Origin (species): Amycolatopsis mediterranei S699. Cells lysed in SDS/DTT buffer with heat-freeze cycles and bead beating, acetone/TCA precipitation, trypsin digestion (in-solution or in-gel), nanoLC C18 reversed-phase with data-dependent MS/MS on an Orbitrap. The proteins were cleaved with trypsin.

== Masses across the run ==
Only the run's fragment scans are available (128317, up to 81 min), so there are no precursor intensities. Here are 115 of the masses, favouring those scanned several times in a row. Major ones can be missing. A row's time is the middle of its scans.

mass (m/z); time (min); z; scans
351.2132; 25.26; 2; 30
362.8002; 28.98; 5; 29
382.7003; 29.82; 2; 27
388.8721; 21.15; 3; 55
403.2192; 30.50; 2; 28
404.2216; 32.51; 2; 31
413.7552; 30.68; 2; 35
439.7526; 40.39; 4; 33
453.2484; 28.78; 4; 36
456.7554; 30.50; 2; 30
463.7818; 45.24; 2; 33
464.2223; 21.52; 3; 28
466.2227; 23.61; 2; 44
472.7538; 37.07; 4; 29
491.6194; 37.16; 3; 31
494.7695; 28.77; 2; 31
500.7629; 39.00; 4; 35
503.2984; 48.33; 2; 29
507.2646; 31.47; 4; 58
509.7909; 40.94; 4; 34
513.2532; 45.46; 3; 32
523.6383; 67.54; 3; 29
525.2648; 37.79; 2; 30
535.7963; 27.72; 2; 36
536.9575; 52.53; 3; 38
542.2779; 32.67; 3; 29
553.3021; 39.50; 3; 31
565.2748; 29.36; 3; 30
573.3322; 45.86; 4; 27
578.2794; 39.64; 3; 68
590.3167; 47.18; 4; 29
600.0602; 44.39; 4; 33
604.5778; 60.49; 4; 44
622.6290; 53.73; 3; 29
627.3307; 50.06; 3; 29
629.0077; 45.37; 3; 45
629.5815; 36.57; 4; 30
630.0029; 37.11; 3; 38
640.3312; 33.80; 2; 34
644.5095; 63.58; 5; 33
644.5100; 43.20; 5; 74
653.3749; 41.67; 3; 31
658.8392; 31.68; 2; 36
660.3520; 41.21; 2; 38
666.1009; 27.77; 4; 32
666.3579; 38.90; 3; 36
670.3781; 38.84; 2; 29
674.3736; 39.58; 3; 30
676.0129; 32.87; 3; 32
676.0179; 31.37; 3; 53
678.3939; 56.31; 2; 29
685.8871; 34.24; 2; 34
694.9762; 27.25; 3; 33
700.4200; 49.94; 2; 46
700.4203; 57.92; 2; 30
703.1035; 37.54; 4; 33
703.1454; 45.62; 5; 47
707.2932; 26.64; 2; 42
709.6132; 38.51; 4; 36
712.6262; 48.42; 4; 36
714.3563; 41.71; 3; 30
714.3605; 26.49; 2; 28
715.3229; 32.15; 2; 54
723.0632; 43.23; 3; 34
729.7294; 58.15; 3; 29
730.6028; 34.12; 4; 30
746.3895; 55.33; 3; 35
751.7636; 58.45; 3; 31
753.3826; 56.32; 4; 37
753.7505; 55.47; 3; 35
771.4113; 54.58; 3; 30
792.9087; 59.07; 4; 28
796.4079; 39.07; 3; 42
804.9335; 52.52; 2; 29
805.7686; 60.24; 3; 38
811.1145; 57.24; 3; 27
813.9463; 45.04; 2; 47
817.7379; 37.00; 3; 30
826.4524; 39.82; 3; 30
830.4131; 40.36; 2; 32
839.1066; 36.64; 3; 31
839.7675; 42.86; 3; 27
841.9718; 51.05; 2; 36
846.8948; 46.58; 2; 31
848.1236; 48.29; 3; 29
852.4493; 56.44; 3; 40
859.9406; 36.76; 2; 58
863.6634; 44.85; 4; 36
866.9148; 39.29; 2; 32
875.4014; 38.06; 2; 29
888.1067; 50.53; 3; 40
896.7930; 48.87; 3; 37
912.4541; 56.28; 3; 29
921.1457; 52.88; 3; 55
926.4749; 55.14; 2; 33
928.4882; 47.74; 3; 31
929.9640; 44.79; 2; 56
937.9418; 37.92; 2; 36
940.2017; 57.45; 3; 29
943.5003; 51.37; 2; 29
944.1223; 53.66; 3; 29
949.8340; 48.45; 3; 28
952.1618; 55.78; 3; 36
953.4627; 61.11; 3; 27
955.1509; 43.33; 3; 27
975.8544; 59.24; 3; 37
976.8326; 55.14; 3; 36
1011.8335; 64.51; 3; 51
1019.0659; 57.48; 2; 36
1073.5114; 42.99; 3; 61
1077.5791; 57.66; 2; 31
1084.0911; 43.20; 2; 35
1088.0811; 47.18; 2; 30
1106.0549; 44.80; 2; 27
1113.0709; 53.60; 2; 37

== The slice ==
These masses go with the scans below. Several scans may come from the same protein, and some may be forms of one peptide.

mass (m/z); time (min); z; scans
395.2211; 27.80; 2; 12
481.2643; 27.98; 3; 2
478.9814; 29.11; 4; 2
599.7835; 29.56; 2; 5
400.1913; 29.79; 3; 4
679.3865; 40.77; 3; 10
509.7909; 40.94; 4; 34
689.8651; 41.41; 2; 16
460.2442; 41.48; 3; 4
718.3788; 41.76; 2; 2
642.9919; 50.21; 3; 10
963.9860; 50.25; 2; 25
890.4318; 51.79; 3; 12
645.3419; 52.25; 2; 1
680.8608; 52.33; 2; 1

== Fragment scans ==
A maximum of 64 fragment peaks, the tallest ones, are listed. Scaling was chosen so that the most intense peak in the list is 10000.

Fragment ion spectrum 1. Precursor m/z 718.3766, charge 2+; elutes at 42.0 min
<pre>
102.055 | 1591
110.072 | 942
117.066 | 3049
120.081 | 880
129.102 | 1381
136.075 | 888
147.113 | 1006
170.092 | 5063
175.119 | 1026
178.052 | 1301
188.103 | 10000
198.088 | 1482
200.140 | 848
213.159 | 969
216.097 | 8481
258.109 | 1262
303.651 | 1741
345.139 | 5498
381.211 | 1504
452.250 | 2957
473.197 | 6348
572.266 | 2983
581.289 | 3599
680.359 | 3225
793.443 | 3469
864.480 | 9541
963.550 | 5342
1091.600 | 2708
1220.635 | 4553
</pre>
Interpreted peaks:
mz,ion
147.113,y1 +K
381.211,y3 +YA
452.250,y4 +A
581.289,y5 +E
680.359,y6 +V
793.443,y7 +L
864.480,y8 +A
963.550,y9 +V
1091.600,y10 +Q
1220.635,y11 +E
216.097,b2 +[Carbamidomethyl]-SA
345.139,b3 +E
473.197,b4 +Q
572.266,b5 +V
129.102,y1-H2O
200.140,y2-H2O
198.088,b2-H2O
117.066,a1
188.103,a2
213.159,internal-LV
258.109,internal-EQ
102.055,imm E
136.075,imm Y
Assignment: [Carbamidomethyl]-SAEQVALVEAYAK 0.75
From: Aconitate hydratase A (RAM_25225, A0A9R0NZK6), if the peptide is right

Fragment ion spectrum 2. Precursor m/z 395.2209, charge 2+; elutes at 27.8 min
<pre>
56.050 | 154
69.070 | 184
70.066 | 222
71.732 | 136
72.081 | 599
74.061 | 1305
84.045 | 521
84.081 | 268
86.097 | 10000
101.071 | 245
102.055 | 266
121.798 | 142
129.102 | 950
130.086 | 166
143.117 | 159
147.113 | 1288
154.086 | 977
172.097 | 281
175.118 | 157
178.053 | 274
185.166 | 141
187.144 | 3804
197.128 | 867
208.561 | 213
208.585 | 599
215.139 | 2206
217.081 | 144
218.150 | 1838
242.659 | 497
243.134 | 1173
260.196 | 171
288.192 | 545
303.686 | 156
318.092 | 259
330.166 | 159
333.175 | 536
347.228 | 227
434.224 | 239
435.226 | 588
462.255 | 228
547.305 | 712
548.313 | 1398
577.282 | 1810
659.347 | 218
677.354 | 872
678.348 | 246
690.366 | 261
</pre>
Interpreted peaks:
mz,ion
147.113,y1 +K
218.150,y2 +A
333.175,y3 +D
434.224,y4 +T
547.305,y5 +L
243.134,b2 +IE
129.102,y1-H2O
130.086,y1-NH3
330.166,y6-NH3^2
215.139,a2
217.081,internal-TD
74.061,imm T
84.045,imm E-H2O
84.081,imm K-NH3
86.097,imm L/I
102.055,imm E
Assignment: IELTDAK 0.99
From: Aconitate hydratase A (RAM_25225, A0A9R0NZK6)

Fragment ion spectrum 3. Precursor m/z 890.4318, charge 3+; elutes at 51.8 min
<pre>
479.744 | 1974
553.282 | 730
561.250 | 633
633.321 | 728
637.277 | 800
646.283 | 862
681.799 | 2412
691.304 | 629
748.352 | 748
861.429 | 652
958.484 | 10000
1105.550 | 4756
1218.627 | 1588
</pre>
Interpreted peaks:
mz,ion
633.321,y5
748.352,y6 +D
861.429,y7 +I
958.484,y8 +P
479.744,y8^2
1105.550,y9 +F
553.282,y9^2
1218.627,y10 +I
691.304,b7
Assignment: ATIGNM[Oxidation]SPEFGSTAAIFPIDEETVR 0.90
From: Aconitate hydratase A (RAM_25225, A0A9R0NZK6)

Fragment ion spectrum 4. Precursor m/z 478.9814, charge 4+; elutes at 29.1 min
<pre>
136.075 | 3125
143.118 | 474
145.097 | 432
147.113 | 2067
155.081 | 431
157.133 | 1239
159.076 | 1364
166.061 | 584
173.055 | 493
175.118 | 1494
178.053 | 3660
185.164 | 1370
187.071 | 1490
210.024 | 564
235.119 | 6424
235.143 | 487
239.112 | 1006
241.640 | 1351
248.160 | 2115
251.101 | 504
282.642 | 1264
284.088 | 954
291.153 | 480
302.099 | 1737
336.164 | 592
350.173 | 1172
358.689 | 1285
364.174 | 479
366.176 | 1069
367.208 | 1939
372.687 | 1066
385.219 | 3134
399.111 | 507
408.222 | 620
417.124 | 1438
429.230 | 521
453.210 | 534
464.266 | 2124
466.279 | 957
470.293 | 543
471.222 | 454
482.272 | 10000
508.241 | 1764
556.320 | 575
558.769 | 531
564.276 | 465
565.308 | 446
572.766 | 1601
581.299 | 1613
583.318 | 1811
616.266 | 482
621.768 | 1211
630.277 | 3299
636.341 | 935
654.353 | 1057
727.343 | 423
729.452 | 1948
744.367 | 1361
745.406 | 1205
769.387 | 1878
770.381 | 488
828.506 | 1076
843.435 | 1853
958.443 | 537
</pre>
Interpreted peaks:
mz,ion
147.113,y1 +K
248.160,y2 +T
385.219,y3 +H
482.272,y4 +P
241.640,y4^2
583.318,y5 +T
654.353,y6 +A
769.387,y7 +D
466.279,b4
581.299,b5 +D
291.153,b5^2
744.367,b6 +Y
372.687,b6^2
843.435,b7 +V
508.241,b9^2 +DG
572.766,b10^2 +E
630.277,b11^2 +D
367.208,y3-H2O
464.266,y4-H2O
565.308,y5-H2O
636.341,y6-H2O
564.276,b5-NH3
282.642,b5-NH3^2
727.343,b6-NH3
364.174,b6-NH3^2
471.222,b8-NH3^2
621.768,b11-NH3^2
159.076,internal-GE-CO
173.055,internal-DG
187.071,internal-GE
235.119,internal-PH
239.112,internal-HT
284.088,internal-DGE-H2O
302.099,internal-DGE
336.164,internal-TPH
366.176,internal-IHD
417.124,internal-DGED
453.210,internal-SIHD
136.075,imm Y
Assignment: KSIHDYVDGEDATPHTK 0.99
From: Aconitate hydratase A (RAM_25225, A0A9R0NZK6)

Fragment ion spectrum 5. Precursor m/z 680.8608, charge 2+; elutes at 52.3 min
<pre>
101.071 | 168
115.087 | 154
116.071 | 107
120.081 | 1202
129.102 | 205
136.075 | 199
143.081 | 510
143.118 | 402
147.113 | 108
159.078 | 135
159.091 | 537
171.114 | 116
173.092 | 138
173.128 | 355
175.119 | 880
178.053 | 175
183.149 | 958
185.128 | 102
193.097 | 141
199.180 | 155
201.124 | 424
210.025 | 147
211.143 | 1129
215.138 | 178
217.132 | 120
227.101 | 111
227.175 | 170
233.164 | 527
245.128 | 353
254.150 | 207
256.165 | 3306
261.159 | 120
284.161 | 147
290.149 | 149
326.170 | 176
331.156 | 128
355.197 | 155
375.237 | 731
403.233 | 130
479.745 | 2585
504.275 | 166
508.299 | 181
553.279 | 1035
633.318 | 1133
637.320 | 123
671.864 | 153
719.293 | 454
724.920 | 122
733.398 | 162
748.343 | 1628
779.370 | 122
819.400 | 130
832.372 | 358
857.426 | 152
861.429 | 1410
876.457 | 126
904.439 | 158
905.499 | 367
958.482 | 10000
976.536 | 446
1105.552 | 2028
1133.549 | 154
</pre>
Against scan 3, this peptide measures about 1308.57 Da lighter. Recurring here: scan 3's y5, y6, y7, y8, y8^2, y9 and y9^2.
Interpreted peaks:
mz,ion
175.119,y1 +R
375.237,y3 +TV
504.275,y4 +E
633.318,y5 +E
748.343,y6 +D
861.429,y7 +I
958.482,y8 +P
479.745,y8^2
1105.552,y9 +F
553.279,y9^2
143.081,b2 +AA
256.165,b3 +I
403.233,b4 +F
115.087,a2
173.128,internal-TV-CO
183.149,internal-PI-CO
185.128,internal-AI
201.124,internal-TV
211.143,internal-PI
217.132,internal-FP-CO
233.164,internal-IF-CO
245.128,internal-FP
261.159,internal-IF
326.170,internal-PID
120.081,imm F
Assignment: AAIFPIDEETVR 0.99
From: Aconitate hydratase A (RAM_25225, A0A9R0NZK6)

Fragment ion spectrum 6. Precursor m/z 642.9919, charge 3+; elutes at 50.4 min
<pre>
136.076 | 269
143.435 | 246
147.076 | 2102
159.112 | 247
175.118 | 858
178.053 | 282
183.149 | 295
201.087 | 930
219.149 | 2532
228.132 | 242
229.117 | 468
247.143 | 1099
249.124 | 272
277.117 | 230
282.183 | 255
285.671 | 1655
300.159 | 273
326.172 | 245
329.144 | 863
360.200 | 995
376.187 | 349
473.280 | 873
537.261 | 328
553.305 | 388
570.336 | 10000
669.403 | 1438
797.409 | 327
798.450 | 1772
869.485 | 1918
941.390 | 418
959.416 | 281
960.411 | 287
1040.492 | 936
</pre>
Interpreted peaks:
mz,ion
175.118,y1 +R
360.200,y3 +AN
473.280,y4 +L
570.336,y5 +P
285.671,y5^2
669.403,y6 +V
798.450,y7 +E
869.485,y8 +A
247.143,b2 +FV
376.187,b3 +E
959.416,b8
553.305,y5-NH3
219.149,a2
201.087,internal-AE
229.117,internal-VE
249.124,internal-EF-CO
277.117,internal-EF
282.183,internal-PLA
326.172,internal-EVP
136.076,imm Y
960.411,b8 isotope
Assignment: FVEFYGESVAEVPLANR 0.99
From: Aconitate hydratase A (RAM_25225, A0A9R0NZK6)

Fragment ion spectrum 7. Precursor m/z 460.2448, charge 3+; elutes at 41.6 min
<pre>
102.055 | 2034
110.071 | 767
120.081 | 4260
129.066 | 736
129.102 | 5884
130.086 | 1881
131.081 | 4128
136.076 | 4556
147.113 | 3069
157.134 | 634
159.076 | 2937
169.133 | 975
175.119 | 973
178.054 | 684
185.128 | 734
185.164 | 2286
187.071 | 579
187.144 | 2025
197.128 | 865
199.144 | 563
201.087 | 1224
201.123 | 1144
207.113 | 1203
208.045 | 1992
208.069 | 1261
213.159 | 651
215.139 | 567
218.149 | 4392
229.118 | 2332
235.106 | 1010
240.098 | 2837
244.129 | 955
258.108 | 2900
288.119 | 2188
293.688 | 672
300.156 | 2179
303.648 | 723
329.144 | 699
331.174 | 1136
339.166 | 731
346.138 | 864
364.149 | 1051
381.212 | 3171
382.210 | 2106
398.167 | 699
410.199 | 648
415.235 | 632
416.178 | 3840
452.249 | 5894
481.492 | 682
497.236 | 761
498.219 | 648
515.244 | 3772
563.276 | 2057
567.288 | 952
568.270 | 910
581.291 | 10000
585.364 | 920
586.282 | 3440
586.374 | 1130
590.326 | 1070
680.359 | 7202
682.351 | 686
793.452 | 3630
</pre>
Interpreted peaks:
mz,ion
147.113,y1 +K
218.149,y2 +A
381.212,y3 +Y
452.249,y4 +A
581.291,y5 +E
680.359,y6 +V
159.076,b2 +SA
288.119,b3 +E
416.178,b4 +Q
515.244,b5 +V
586.282,b6 +A
129.102,y1-H2O
130.086,y1-NH3
201.123,y2-NH3
563.276,y5-H2O
398.167,b4-H2O
497.236,b5-H2O
498.219,b5-NH3
568.270,b6-H2O
131.081,a2
157.134,internal-AL-CO
185.128,internal-AL
185.164,internal-LV-CO
201.087,internal-AE
207.113,internal-AY-CO
213.159,internal-LV
229.118,internal-VE
235.106,internal-AY
240.098,internal-EQ-H2O
258.108,internal-EQ
300.156,internal-VEA
329.144,internal-AEQ
346.138,internal-EAY-H2O
364.149,internal-EAY
102.055,imm E
136.076,imm Y
Assignment: SAEQVALVEAYAK 0.99
From: Aconitate hydratase A (RAM_25225, A0A9R0NZK6)

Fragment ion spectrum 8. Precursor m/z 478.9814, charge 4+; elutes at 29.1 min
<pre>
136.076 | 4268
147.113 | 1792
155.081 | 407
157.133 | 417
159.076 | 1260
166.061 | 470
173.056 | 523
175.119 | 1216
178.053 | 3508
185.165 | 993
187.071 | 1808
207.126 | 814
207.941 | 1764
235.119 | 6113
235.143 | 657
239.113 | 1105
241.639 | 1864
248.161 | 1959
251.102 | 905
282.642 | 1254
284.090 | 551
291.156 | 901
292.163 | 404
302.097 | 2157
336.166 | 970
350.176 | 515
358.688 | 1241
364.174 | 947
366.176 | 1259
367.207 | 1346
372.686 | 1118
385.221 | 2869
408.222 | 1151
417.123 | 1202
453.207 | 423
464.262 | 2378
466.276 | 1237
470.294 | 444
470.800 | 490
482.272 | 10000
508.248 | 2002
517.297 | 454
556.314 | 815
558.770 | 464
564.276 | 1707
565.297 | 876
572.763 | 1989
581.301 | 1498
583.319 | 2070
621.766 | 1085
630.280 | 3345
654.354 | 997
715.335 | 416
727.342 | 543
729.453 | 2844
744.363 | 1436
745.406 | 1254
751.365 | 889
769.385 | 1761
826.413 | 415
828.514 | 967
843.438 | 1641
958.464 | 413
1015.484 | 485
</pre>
Same precursor as scan 4 and at about the same time. Recurring here: scan 4's y1, y2, y3, y4, y4^2, y5, y6 and y7.
Interpreted peaks:
mz,ion
147.113,y1 +K
248.161,y2 +T
385.221,y3 +H
482.272,y4 +P
241.639,y4^2
583.319,y5 +T
292.163,y5^2
654.354,y6 +A
769.385,y7 +D
466.276,b4
581.301,b5 +D
291.156,b5^2
744.363,b6 +Y
372.686,b6^2
843.438,b7 +V
958.464,b8 +D
1015.484,b9 +G
508.248,b9^2
572.763,b10^2 +E
630.280,b11^2 +D
367.207,y3-H2O
464.262,y4-H2O
751.365,y7-H2O
564.276,b5-NH3
282.642,b5-NH3^2
727.342,b6-NH3
364.174,b6-NH3^2
826.413,b7-NH3
621.766,b11-NH3^2
159.076,internal-GE-CO
173.056,internal-DG
187.071,internal-GE
207.126,internal-PH-CO
235.119,internal-PH
239.113,internal-HT
284.090,internal-DGE-H2O
302.097,internal-DGE
336.166,internal-TPH
366.176,internal-IHD
417.123,internal-DGED
453.207,internal-SIHD
136.076,imm Y
Assignment: KSIHDYVDGEDATPHTK 0.99
From: Aconitate hydratase A (RAM_25225, A0A9R0NZK6)

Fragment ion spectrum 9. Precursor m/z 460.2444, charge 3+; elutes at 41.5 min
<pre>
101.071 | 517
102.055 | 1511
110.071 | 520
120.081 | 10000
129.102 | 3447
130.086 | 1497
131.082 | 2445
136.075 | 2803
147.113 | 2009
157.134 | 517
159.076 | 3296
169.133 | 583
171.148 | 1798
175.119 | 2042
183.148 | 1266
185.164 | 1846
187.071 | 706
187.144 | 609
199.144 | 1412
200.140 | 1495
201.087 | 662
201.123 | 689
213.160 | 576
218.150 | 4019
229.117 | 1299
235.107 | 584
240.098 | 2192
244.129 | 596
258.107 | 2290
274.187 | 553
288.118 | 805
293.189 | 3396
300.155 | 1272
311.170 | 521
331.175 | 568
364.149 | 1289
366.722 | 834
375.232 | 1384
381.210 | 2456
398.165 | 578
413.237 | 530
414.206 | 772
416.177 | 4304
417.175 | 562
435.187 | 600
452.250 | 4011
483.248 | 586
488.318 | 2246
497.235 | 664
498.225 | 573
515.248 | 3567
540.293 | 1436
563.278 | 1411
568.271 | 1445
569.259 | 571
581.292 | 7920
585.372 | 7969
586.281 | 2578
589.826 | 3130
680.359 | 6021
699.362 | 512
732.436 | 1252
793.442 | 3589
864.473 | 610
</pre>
The same precursor as scan 7 and at about the same time. Recurring here: that scan's b5, b6, y1, y2, y3, y4, y5 and y6.
Interpreted peaks:
mz,ion
147.113,y1 +K
218.150,y2 +A
381.210,y3 +Y
452.250,y4 +A
581.292,y5 +E
680.359,y6 +V
793.442,y7 +L
864.473,y8 +A
159.076,b2 +SA
288.118,b3 +E
416.177,b4 +Q
515.248,b5 +V
586.281,b6 +A
699.362,b7 +L
129.102,y1-H2O
130.086,y1-NH3
200.140,y2-H2O
201.123,y2-NH3
563.278,y5-H2O
398.165,b4-H2O
497.235,b5-H2O
498.225,b5-NH3
568.271,b6-H2O
569.259,b6-NH3
131.082,a2
185.164,internal-LV-CO
201.087,internal-AE
213.160,internal-LV
229.117,internal-VE
235.107,internal-AY
240.098,internal-EQ-H2O
258.107,internal-EQ
300.155,internal-VEA
364.149,internal-EAY
413.237,internal-ALVE
435.187,internal-EAYA
101.071,imm Q
102.055,imm E
136.075,imm Y
Assignment: SAEQVALVEAYAK 0.99
From: Aconitate hydratase A (RAM_25225, A0A9R0NZK6)
Likely co-fragmented peptide: ADFPILSR (2+), giving y1 175.119, b2 187.071, y3 375.232, y4 488.318, y5 585.372, y6 732.436

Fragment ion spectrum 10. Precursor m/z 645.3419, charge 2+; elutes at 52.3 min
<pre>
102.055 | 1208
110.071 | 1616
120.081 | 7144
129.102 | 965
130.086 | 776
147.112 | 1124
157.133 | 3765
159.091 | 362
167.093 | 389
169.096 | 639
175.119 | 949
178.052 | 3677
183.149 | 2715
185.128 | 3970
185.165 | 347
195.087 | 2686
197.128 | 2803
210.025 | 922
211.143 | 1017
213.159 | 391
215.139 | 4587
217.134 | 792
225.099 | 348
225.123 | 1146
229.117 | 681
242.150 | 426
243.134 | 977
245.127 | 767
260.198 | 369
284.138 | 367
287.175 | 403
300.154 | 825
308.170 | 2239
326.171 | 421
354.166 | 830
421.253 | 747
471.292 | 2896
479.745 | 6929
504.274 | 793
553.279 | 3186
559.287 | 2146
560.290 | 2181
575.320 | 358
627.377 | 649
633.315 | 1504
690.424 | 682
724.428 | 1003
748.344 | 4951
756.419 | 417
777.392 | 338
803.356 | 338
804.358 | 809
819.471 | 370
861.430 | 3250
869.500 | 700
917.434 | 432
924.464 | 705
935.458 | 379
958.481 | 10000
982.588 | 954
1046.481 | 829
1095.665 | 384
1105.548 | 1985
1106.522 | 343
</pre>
Compared with scan 5, the neutral mass is about 71.04 Da lighter. Shared peaks include that scan's y4, y5, y6, y7, y8, y8^2, y9 and y9^2. Shifted by that mass: that scan's b3 to 185.128 (b2 here).
Interpreted peaks:
mz,ion
175.119,y1 +R
504.274,y4 +ETV
633.315,y5 +E
748.344,y6 +D
861.430,y7 +I
958.481,y8 +P
479.745,y8^2
1105.548,y9 +F
553.279,y9^2
185.128,b2 +AI
157.133,a2
183.149,internal-PI-CO
211.143,internal-PI
217.134,internal-FP-CO
229.117,internal-ID
245.127,internal-FP
326.171,internal-PID
471.292,internal-IFPI
102.055,imm E
120.081,imm F
Assignment: AIFPIDEETVR 0.99
From: Aconitate hydratase A (RAM_25225, A0A9R0NZK6)

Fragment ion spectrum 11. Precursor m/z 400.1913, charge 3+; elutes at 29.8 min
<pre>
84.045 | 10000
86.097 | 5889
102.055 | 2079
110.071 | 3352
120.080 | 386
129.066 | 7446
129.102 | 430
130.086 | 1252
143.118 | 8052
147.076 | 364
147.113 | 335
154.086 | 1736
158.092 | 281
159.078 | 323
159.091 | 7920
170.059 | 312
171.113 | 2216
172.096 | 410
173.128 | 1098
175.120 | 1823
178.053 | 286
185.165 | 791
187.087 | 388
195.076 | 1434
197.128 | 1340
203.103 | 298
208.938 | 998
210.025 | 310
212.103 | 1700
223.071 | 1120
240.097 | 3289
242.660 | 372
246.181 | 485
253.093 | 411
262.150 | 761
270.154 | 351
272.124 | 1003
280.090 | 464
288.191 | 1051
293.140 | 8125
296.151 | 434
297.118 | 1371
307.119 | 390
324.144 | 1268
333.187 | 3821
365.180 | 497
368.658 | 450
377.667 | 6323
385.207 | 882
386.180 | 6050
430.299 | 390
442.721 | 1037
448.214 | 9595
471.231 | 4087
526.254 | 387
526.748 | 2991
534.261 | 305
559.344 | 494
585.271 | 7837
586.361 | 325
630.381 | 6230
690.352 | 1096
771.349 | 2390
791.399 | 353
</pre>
Interpreted peaks:
mz,ion
175.120,y1 +R
262.150,y2 +S
333.187,y3 +A
448.214,y4 +D
585.271,y5 +H
293.140,y5^2
771.349,y6 +W
386.180,y6^2
442.721,y7^2 +L
471.231,y8^2 +G
158.092,y1-NH3
377.667,y6-NH3^2
526.254,y9-H2O^2
526.748,y9-NH3^2
240.097,b2-H2O
297.118,b3-H2O
102.055,a1
143.118,internal-GL-CO
159.078,internal-AS
171.113,internal-GL
253.093,internal-HD
296.151,internal-WH-CO
324.144,internal-WH
84.045,imm E-H2O
86.097,imm L/I
110.071,imm H
159.091,imm W
Assignment: EQGLWHDASR 0.99
From: Aconitate hydratase A (RAM_25225, A0A9R0NZK6)

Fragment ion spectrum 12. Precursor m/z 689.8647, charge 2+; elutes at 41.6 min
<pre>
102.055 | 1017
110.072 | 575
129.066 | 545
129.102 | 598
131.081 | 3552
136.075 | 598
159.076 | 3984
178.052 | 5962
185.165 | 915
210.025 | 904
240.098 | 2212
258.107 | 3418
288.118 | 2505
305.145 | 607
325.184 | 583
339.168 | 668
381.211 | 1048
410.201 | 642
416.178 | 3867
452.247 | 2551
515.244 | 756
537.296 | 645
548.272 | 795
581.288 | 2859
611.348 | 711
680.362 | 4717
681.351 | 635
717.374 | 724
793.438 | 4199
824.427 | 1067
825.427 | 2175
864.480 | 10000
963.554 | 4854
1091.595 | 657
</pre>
The same neutral mass as scan 7, in a different charge state and at about the same time. Recurring here: that scan's b2, b3, b4, b5, y3, y4, y5 and y6.
Interpreted peaks:
mz,ion
381.211,y3 +YAK
452.247,y4 +A
581.288,y5 +E
680.362,y6 +V
793.438,y7 +L
864.480,y8 +A
963.554,y9 +V
1091.595,y10 +Q
159.076,b2 +SA
288.118,b3 +E
416.178,b4 +Q
515.244,b5 +V
129.102,y1-H2O
537.296,y10-H2O^2
131.081,a2
681.351,prec-NH3^2
240.098,internal-EQ-H2O
258.107,internal-EQ
102.055,imm E
136.075,imm Y
Assignment: SAEQVALVEAYAK 0.99
From: Aconitate hydratase A (RAM_25225, A0A9R0NZK6)

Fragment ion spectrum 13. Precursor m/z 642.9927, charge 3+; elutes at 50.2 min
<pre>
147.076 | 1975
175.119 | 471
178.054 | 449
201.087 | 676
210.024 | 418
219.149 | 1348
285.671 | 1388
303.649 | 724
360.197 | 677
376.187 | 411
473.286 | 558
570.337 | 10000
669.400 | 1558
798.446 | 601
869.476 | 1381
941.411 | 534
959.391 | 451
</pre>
The same precursor as scan 6 and at about the same time. The peaks in common include scan 6's y1, y3, y4, y5, y5^2, y6, y7 and y8.
Interpreted peaks:
mz,ion
175.119,y1 +R
360.197,y3 +AN
473.286,y4 +L
570.337,y5 +P
285.671,y5^2
669.400,y6 +V
798.446,y7 +E
869.476,y8 +A
376.187,b3 +FVE
941.411,b8-H2O
219.149,a2
201.087,internal-AE
Assignment: FVEFYGESVAEVPLANR 0.99
From: Aconitate hydratase A (RAM_25225, A0A9R0NZK6)

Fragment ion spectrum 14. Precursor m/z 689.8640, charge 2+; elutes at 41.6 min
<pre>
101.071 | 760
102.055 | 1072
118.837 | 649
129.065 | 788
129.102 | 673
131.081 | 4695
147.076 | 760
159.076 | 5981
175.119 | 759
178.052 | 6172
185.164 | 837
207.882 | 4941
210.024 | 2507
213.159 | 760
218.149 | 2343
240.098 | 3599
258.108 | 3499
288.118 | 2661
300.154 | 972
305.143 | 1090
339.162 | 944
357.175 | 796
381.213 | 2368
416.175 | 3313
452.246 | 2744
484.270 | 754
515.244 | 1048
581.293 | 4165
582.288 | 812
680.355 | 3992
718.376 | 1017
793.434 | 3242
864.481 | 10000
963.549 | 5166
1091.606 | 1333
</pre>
Same neutral mass as scan 7, at another charge and at about the same time. Shared peaks include that scan's b3, b4, b5, y2, y3, y4, y5 and y6.
Interpreted peaks:
mz,ion
218.149,y2 +AK
381.213,y3 +Y
452.246,y4 +A
581.293,y5 +E
680.355,y6 +V
864.481,y8 +AL
963.549,y9 +V
1091.606,y10 +Q
159.076,b2 +SA
288.118,b3 +E
416.175,b4 +Q
515.244,b5 +V
129.102,y1-H2O
131.081,a2
185.164,internal-LV-CO
213.159,internal-LV
240.098,internal-EQ-H2O
258.108,internal-EQ
300.154,internal-VEA
357.175,internal-EQV
101.071,imm Q
102.055,imm E
Assignment: SAEQVALVEAYAK 0.99
From: Aconitate hydratase A (RAM_25225, A0A9R0NZK6)

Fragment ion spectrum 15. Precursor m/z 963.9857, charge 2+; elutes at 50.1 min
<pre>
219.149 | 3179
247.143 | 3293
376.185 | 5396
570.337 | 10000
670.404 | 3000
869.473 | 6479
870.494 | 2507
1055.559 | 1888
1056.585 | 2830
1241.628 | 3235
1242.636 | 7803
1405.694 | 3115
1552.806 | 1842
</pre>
Same neutral mass as scan 13, at another charge and at about the same time. Recurring here: that scan's b3, y5 and y8.
Interpreted peaks:
mz,ion
570.337,y5
869.473,y8 +AEV
1241.628,y12
247.143,b2 +FV
376.185,b3 +E
219.149,a2
Assignment: FVEFYGESVAEVPLANR 0.90
From: Aconitate hydratase A (RAM_25225, A0A9R0NZK6)

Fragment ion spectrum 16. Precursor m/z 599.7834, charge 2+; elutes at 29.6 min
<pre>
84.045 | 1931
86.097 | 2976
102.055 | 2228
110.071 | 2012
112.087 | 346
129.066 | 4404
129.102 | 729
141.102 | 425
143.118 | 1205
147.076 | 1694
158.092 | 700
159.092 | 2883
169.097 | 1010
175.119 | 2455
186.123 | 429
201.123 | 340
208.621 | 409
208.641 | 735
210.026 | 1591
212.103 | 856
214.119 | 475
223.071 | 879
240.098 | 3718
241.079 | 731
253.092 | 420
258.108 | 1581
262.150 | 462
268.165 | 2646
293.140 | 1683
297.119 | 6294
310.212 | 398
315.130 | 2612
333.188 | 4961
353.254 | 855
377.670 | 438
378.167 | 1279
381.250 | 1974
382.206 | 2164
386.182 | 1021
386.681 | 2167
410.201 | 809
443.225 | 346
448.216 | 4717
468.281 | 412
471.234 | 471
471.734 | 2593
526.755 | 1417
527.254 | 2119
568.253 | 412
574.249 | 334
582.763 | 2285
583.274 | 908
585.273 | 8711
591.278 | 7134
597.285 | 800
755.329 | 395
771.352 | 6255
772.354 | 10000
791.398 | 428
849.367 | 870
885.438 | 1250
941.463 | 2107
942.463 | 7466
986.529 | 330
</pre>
The same neutral mass as scan 11, at another charge and at about the same time. Shared peaks include scan 11's y2, y3, y4, y5, y5^2, y6, y6^2 and y8^2.
Interpreted peaks:
mz,ion
175.119,y1 +R
262.150,y2 +S
333.188,y3 +A
448.216,y4 +D
585.273,y5 +H
293.140,y5^2
771.352,y6 +W
386.182,y6^2
941.463,y8 +GL
471.234,y8^2
258.108,b2 +EQ
315.130,b3 +G
158.092,y1-NH3
568.253,y5-NH3
377.670,y6-NH3^2
240.098,b2-H2O
241.079,b2-NH3
297.119,b3-H2O
410.201,b4-H2O
102.055,a1
253.092,internal-HD
84.045,imm E-H2O
86.097,imm L/I
110.071,imm H
112.087,imm R-NH3
159.092,imm W
Assignment: EQGLWHDASR 0.99
From: Aconitate hydratase A (RAM_25225, A0A9R0NZK6)

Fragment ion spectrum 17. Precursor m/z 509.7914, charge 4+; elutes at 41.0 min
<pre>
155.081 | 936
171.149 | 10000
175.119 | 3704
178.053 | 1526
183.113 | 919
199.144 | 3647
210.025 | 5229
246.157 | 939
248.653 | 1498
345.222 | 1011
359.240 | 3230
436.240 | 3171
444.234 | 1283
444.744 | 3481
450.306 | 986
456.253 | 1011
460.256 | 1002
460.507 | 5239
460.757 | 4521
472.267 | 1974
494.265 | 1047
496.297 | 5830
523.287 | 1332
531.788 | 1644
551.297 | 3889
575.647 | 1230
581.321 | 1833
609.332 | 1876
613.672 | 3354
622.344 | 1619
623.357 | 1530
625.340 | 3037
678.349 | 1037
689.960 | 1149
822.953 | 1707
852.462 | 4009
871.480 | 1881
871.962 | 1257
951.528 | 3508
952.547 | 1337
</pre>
Interpreted peaks:
mz,ion
175.119,y1 +R
246.157,y2 +A
359.240,y3 +L
496.297,y4 +H
248.653,y4^2
625.340,y5 +E
852.462,y7 +NI
951.528,y8 +V
460.256,y17^4
199.144,b2 +VV
531.788,y9-NH3^2
171.149,a2
155.081,internal-PG
523.287,internal-PPGTGI
Assignment: VVPPGTGIVHQVNIEHLAR 0.90
From: Aconitate hydratase A (RAM_25225, A0A9R0NZK6)

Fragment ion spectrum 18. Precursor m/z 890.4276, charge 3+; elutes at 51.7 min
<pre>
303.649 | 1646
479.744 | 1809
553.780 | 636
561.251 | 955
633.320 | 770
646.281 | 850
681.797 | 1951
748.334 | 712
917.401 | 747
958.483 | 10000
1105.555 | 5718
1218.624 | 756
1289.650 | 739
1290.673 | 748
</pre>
The same precursor as scan 3 and at about the same time. Shared peaks include scan 3's y5, y8, y8^2, y9 and y10.
Interpreted peaks:
mz,ion
633.320,y5
748.334,y6 +D
958.483,y8 +PI
479.744,y8^2
1105.555,y9 +F
1218.624,y10 +I
1289.650,y11 +A
917.401,b9
Assignment: ATIGNM[Oxidation]SPEFGSTAAIFPIDEETVR 0.90
From: Aconitate hydratase A (RAM_25225, A0A9R0NZK6)

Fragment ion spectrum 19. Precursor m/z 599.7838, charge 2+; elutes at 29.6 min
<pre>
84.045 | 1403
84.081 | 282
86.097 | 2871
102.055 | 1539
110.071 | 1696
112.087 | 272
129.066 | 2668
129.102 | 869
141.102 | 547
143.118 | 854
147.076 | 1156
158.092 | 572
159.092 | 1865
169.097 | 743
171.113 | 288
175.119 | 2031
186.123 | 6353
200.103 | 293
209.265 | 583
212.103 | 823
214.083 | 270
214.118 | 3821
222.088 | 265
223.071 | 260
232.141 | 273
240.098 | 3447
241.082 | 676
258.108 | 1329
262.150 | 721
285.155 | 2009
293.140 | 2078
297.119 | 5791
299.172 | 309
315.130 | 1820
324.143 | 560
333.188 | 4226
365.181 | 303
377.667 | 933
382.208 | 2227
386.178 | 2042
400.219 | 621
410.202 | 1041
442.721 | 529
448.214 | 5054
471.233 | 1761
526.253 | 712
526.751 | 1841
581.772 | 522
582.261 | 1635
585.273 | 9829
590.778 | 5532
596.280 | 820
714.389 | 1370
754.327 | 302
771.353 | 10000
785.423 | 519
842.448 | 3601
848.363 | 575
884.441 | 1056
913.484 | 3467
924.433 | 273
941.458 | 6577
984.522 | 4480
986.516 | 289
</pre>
The same precursor as scan 16 and at about the same time. Recurring here: scan 16's y3, y4, y5, y5^2, y6, y6^2, y8 and y8^2.
Interpreted peaks:
mz,ion
175.119,y1 +R
262.150,y2 +S
333.188,y3 +A
448.214,y4 +D
585.273,y5 +H
293.140,y5^2
771.353,y6 +W
386.178,y6^2
884.441,y7 +L
442.721,y7^2
941.458,y8 +G
471.233,y8^2
258.108,b2 +EQ
315.130,b3 +G
158.092,y1-NH3
754.327,y6-NH3
377.667,y6-NH3^2
924.433,y8-NH3
526.253,y9-H2O^2
526.751,y9-NH3^2
240.098,b2-H2O
241.082,b2-NH3
297.119,b3-H2O
410.202,b4-H2O
596.280,b5-H2O
848.363,b7-H2O
102.055,a1
590.778,prec-H2O^2
143.118,internal-GL-CO
171.113,internal-GL
299.172,internal-QGL
324.143,internal-WH
84.045,imm E-H2O
86.097,imm L/I
110.071,imm H
112.087,imm R-NH3
159.092,imm W
Assignment: EQGLWHDASR 0.99
From: Aconitate hydratase A (RAM_25225, A0A9R0NZK6)

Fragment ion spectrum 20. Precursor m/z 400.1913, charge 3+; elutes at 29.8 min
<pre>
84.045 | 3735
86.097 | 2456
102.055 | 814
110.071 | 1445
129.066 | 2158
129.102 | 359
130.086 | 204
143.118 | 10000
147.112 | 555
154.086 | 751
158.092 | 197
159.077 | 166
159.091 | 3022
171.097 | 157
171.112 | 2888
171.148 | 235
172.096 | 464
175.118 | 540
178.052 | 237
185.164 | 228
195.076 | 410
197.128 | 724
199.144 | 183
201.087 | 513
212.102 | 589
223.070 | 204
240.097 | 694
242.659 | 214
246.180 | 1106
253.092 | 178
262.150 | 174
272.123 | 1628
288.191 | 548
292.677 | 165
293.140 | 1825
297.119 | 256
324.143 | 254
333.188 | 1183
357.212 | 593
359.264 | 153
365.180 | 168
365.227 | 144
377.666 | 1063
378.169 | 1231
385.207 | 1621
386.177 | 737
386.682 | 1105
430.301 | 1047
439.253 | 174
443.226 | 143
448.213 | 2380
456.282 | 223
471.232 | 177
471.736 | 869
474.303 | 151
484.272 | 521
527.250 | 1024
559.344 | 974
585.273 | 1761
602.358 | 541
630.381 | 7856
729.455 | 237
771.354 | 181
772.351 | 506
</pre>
The same precursor as scan 11 and at about the same time. Shared peaks include that scan's y2, y3, y4, y5, y5^2, y6, y6^2 and y8^2.
Interpreted peaks:
mz,ion
175.118,y1 +R
262.150,y2 +S
333.188,y3 +A
448.213,y4 +D
585.273,y5 +H
293.140,y5^2
771.354,y6 +W
386.177,y6^2
471.232,y8^2 +GL
158.092,y1-NH3
377.666,y6-NH3^2
240.097,b2-H2O
297.119,b3-H2O
102.055,a1
84.045,imm E-H2O
86.097,imm L/I
110.071,imm H
159.091,imm W
Assignment: EQGLWHDASR 0.99
From: Aconitate hydratase A (RAM_25225, A0A9R0NZK6)
Likely co-fragmented peptide: AVAEALVK (2+), giving y1 147.112, b2 171.112, y2 246.180, y3 359.264, y4 430.301, y5 559.344, y6 630.381

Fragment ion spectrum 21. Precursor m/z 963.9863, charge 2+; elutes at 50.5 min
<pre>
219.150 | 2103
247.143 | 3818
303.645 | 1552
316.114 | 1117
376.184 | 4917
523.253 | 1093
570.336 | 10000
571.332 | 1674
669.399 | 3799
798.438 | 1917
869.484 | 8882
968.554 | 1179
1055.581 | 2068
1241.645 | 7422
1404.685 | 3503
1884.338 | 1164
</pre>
The same precursor as scan 15 and at about the same time. The peaks in common include that scan's b2, b3, y5, y8 and y12.
Interpreted peaks:
mz,ion
570.336,y5
669.399,y6 +V
798.438,y7 +E
869.484,y8 +A
968.554,y9 +V
1055.581,y10 +S
1241.645,y12 +GE
1404.685,y13 +Y
247.143,b2 +FV
376.184,b3 +E
523.253,b4 +F
219.150,a2
Assignment: FVEFYGESVAEVPLANR 0.99
From: Aconitate hydratase A (RAM_25225, A0A9R0NZK6)

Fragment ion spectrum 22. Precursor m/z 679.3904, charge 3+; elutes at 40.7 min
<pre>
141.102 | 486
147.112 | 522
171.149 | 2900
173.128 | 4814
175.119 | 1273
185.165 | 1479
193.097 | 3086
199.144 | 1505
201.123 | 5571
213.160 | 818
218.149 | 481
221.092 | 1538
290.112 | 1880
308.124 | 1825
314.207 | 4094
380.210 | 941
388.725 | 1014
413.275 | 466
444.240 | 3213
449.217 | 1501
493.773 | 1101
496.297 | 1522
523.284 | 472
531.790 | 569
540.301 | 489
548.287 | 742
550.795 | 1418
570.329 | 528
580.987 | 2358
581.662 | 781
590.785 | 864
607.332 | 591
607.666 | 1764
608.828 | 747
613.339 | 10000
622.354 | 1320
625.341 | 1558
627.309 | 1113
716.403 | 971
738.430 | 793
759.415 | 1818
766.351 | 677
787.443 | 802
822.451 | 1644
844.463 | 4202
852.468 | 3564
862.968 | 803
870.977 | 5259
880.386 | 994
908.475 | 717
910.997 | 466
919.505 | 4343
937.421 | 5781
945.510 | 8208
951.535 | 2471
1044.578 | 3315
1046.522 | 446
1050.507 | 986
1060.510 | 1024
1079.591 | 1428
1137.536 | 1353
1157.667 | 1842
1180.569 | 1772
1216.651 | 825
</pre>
Same neutral mass as scan 17, in a different charge state and at about the same time. Recurring here: that scan's b2, y1, y4, y5, y7 and y8.
Interpreted peaks:
mz,ion
175.119,y1 +R
496.297,y4 +HLA
625.341,y5 +E
738.430,y6 +I
852.468,y7 +N
951.535,y8 +V
1079.591,y9 +Q
540.301,y9^2
1216.651,y10 +H
608.828,y10^2
822.451,y15^2
870.977,y16^2 +P
580.987,y16^3
919.505,y17^2 +P
613.339,y17^3
199.144,b2 +VV
607.332,y5-H2O
531.790,y9-NH3^2
910.997,y17-NH3^2
171.149,a2
523.284,internal-PPGTGI
Assignment: VVPPGTGIVHQVNIEHLAR 0.90
From: Aconitate hydratase A (RAM_25225, A0A9R0NZK6)

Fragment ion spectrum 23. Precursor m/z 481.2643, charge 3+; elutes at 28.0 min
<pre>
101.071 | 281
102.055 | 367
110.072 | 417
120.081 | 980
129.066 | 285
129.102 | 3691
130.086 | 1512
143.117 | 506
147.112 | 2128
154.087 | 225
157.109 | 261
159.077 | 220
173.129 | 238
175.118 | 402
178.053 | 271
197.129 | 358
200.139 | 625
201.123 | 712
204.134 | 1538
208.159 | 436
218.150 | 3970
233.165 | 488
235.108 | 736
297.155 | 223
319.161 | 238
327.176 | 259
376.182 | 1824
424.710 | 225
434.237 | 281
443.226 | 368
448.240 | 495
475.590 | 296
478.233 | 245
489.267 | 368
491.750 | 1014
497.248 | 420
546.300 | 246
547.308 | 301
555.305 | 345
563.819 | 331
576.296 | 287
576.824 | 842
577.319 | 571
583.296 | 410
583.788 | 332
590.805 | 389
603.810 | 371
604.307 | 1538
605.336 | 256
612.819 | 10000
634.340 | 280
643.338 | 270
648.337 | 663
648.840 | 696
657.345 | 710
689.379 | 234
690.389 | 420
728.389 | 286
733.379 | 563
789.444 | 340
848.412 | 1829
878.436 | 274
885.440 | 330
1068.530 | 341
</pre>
Against scan 2, this peptide measures about 652.34 Da heavier. Recurring here: that scan's y1, y2 and y5.
Interpreted peaks:
mz,ion
147.112,y1 +K
218.150,y2 +A
547.308,y5 +LTD
643.338,y11^2
497.248,b4
327.176,b5^2 +R
448.240,b7^2 +IE
555.305,b9^2 +LT
612.819,b10^2 +D
648.337,b11^2 +A
129.102,y1-H2O
130.086,y1-NH3
200.139,y2-H2O
201.123,y2-NH3
634.340,y11-H2O^2
546.300,b9-H2O^2
603.810,b10-H2O^2
604.307,b10-NH3^2
475.590,prec-NH3^3
101.071,imm Q
102.055,imm E
648.840,b11^2 isotope
Assignment: RPQDRIELTDAK 0.99
From: Aconitate hydratase A (RAM_25225, A0A9R0NZK6)

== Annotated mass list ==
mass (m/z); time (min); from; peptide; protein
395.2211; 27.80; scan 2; IELTDAK; Aconitate hydratase A (A0A9R0NZK6)
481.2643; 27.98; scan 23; RPQDRIELTDAK; Aconitate hydratase A (A0A9R0NZK6)
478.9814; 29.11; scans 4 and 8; KSIHDYVDGEDATPHTK; Aconitate hydratase A (A0A9R0NZK6)
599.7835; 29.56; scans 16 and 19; EQGLWHDASR; Aconitate hydratase A (A0A9R0NZK6)
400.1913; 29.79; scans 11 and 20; EQGLWHDASR; Aconitate hydratase A (A0A9R0NZK6)
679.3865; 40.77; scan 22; VVPPGTGIVHQVNIEHLAR; Aconitate hydratase A (A0A9R0NZK6)
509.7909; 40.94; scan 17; VVPPGTGIVHQVNIEHLAR; Aconitate hydratase A (A0A9R0NZK6)
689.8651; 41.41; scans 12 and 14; SAEQVALVEAYAK; Aconitate hydratase A (A0A9R0NZK6)
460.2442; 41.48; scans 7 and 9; SAEQVALVEAYAK; Aconitate hydratase A (A0A9R0NZK6)
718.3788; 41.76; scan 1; [Carbamidomethyl]-SAEQVALVEAYAK (uncertain); Aconitate hydratase A (A0A9R0NZK6), if the peptide is right
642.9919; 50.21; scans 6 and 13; FVEFYGESVAEVPLANR; Aconitate hydratase A (A0A9R0NZK6)
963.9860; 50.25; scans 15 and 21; FVEFYGESVAEVPLANR; Aconitate hydratase A (A0A9R0NZK6)
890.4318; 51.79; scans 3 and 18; ATIGNM[Oxidation]SPEFGSTAAIFPIDEETVR; Aconitate hydratase A (A0A9R0NZK6)
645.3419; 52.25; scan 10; AIFPIDEETVR; Aconitate hydratase A (A0A9R0NZK6)
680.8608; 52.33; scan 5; AAIFPIDEETVR; Aconitate hydratase A (A0A9R0NZK6)

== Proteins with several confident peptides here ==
- Scans 2, 3, 4, 5, 6, 7, 8, 9, 10, 11, 12, 13, 14, 15, 16, 17, 18, 19, 20, 21, 22 and 23: 10 peptides of Aconitate hydratase A (RAM_25225, A0A9R0NZK6). These scans cover residues 171-189, 279-320, 328-350, 374-385 and 390-406 of its 937 residues. Scan 1 may belong here too.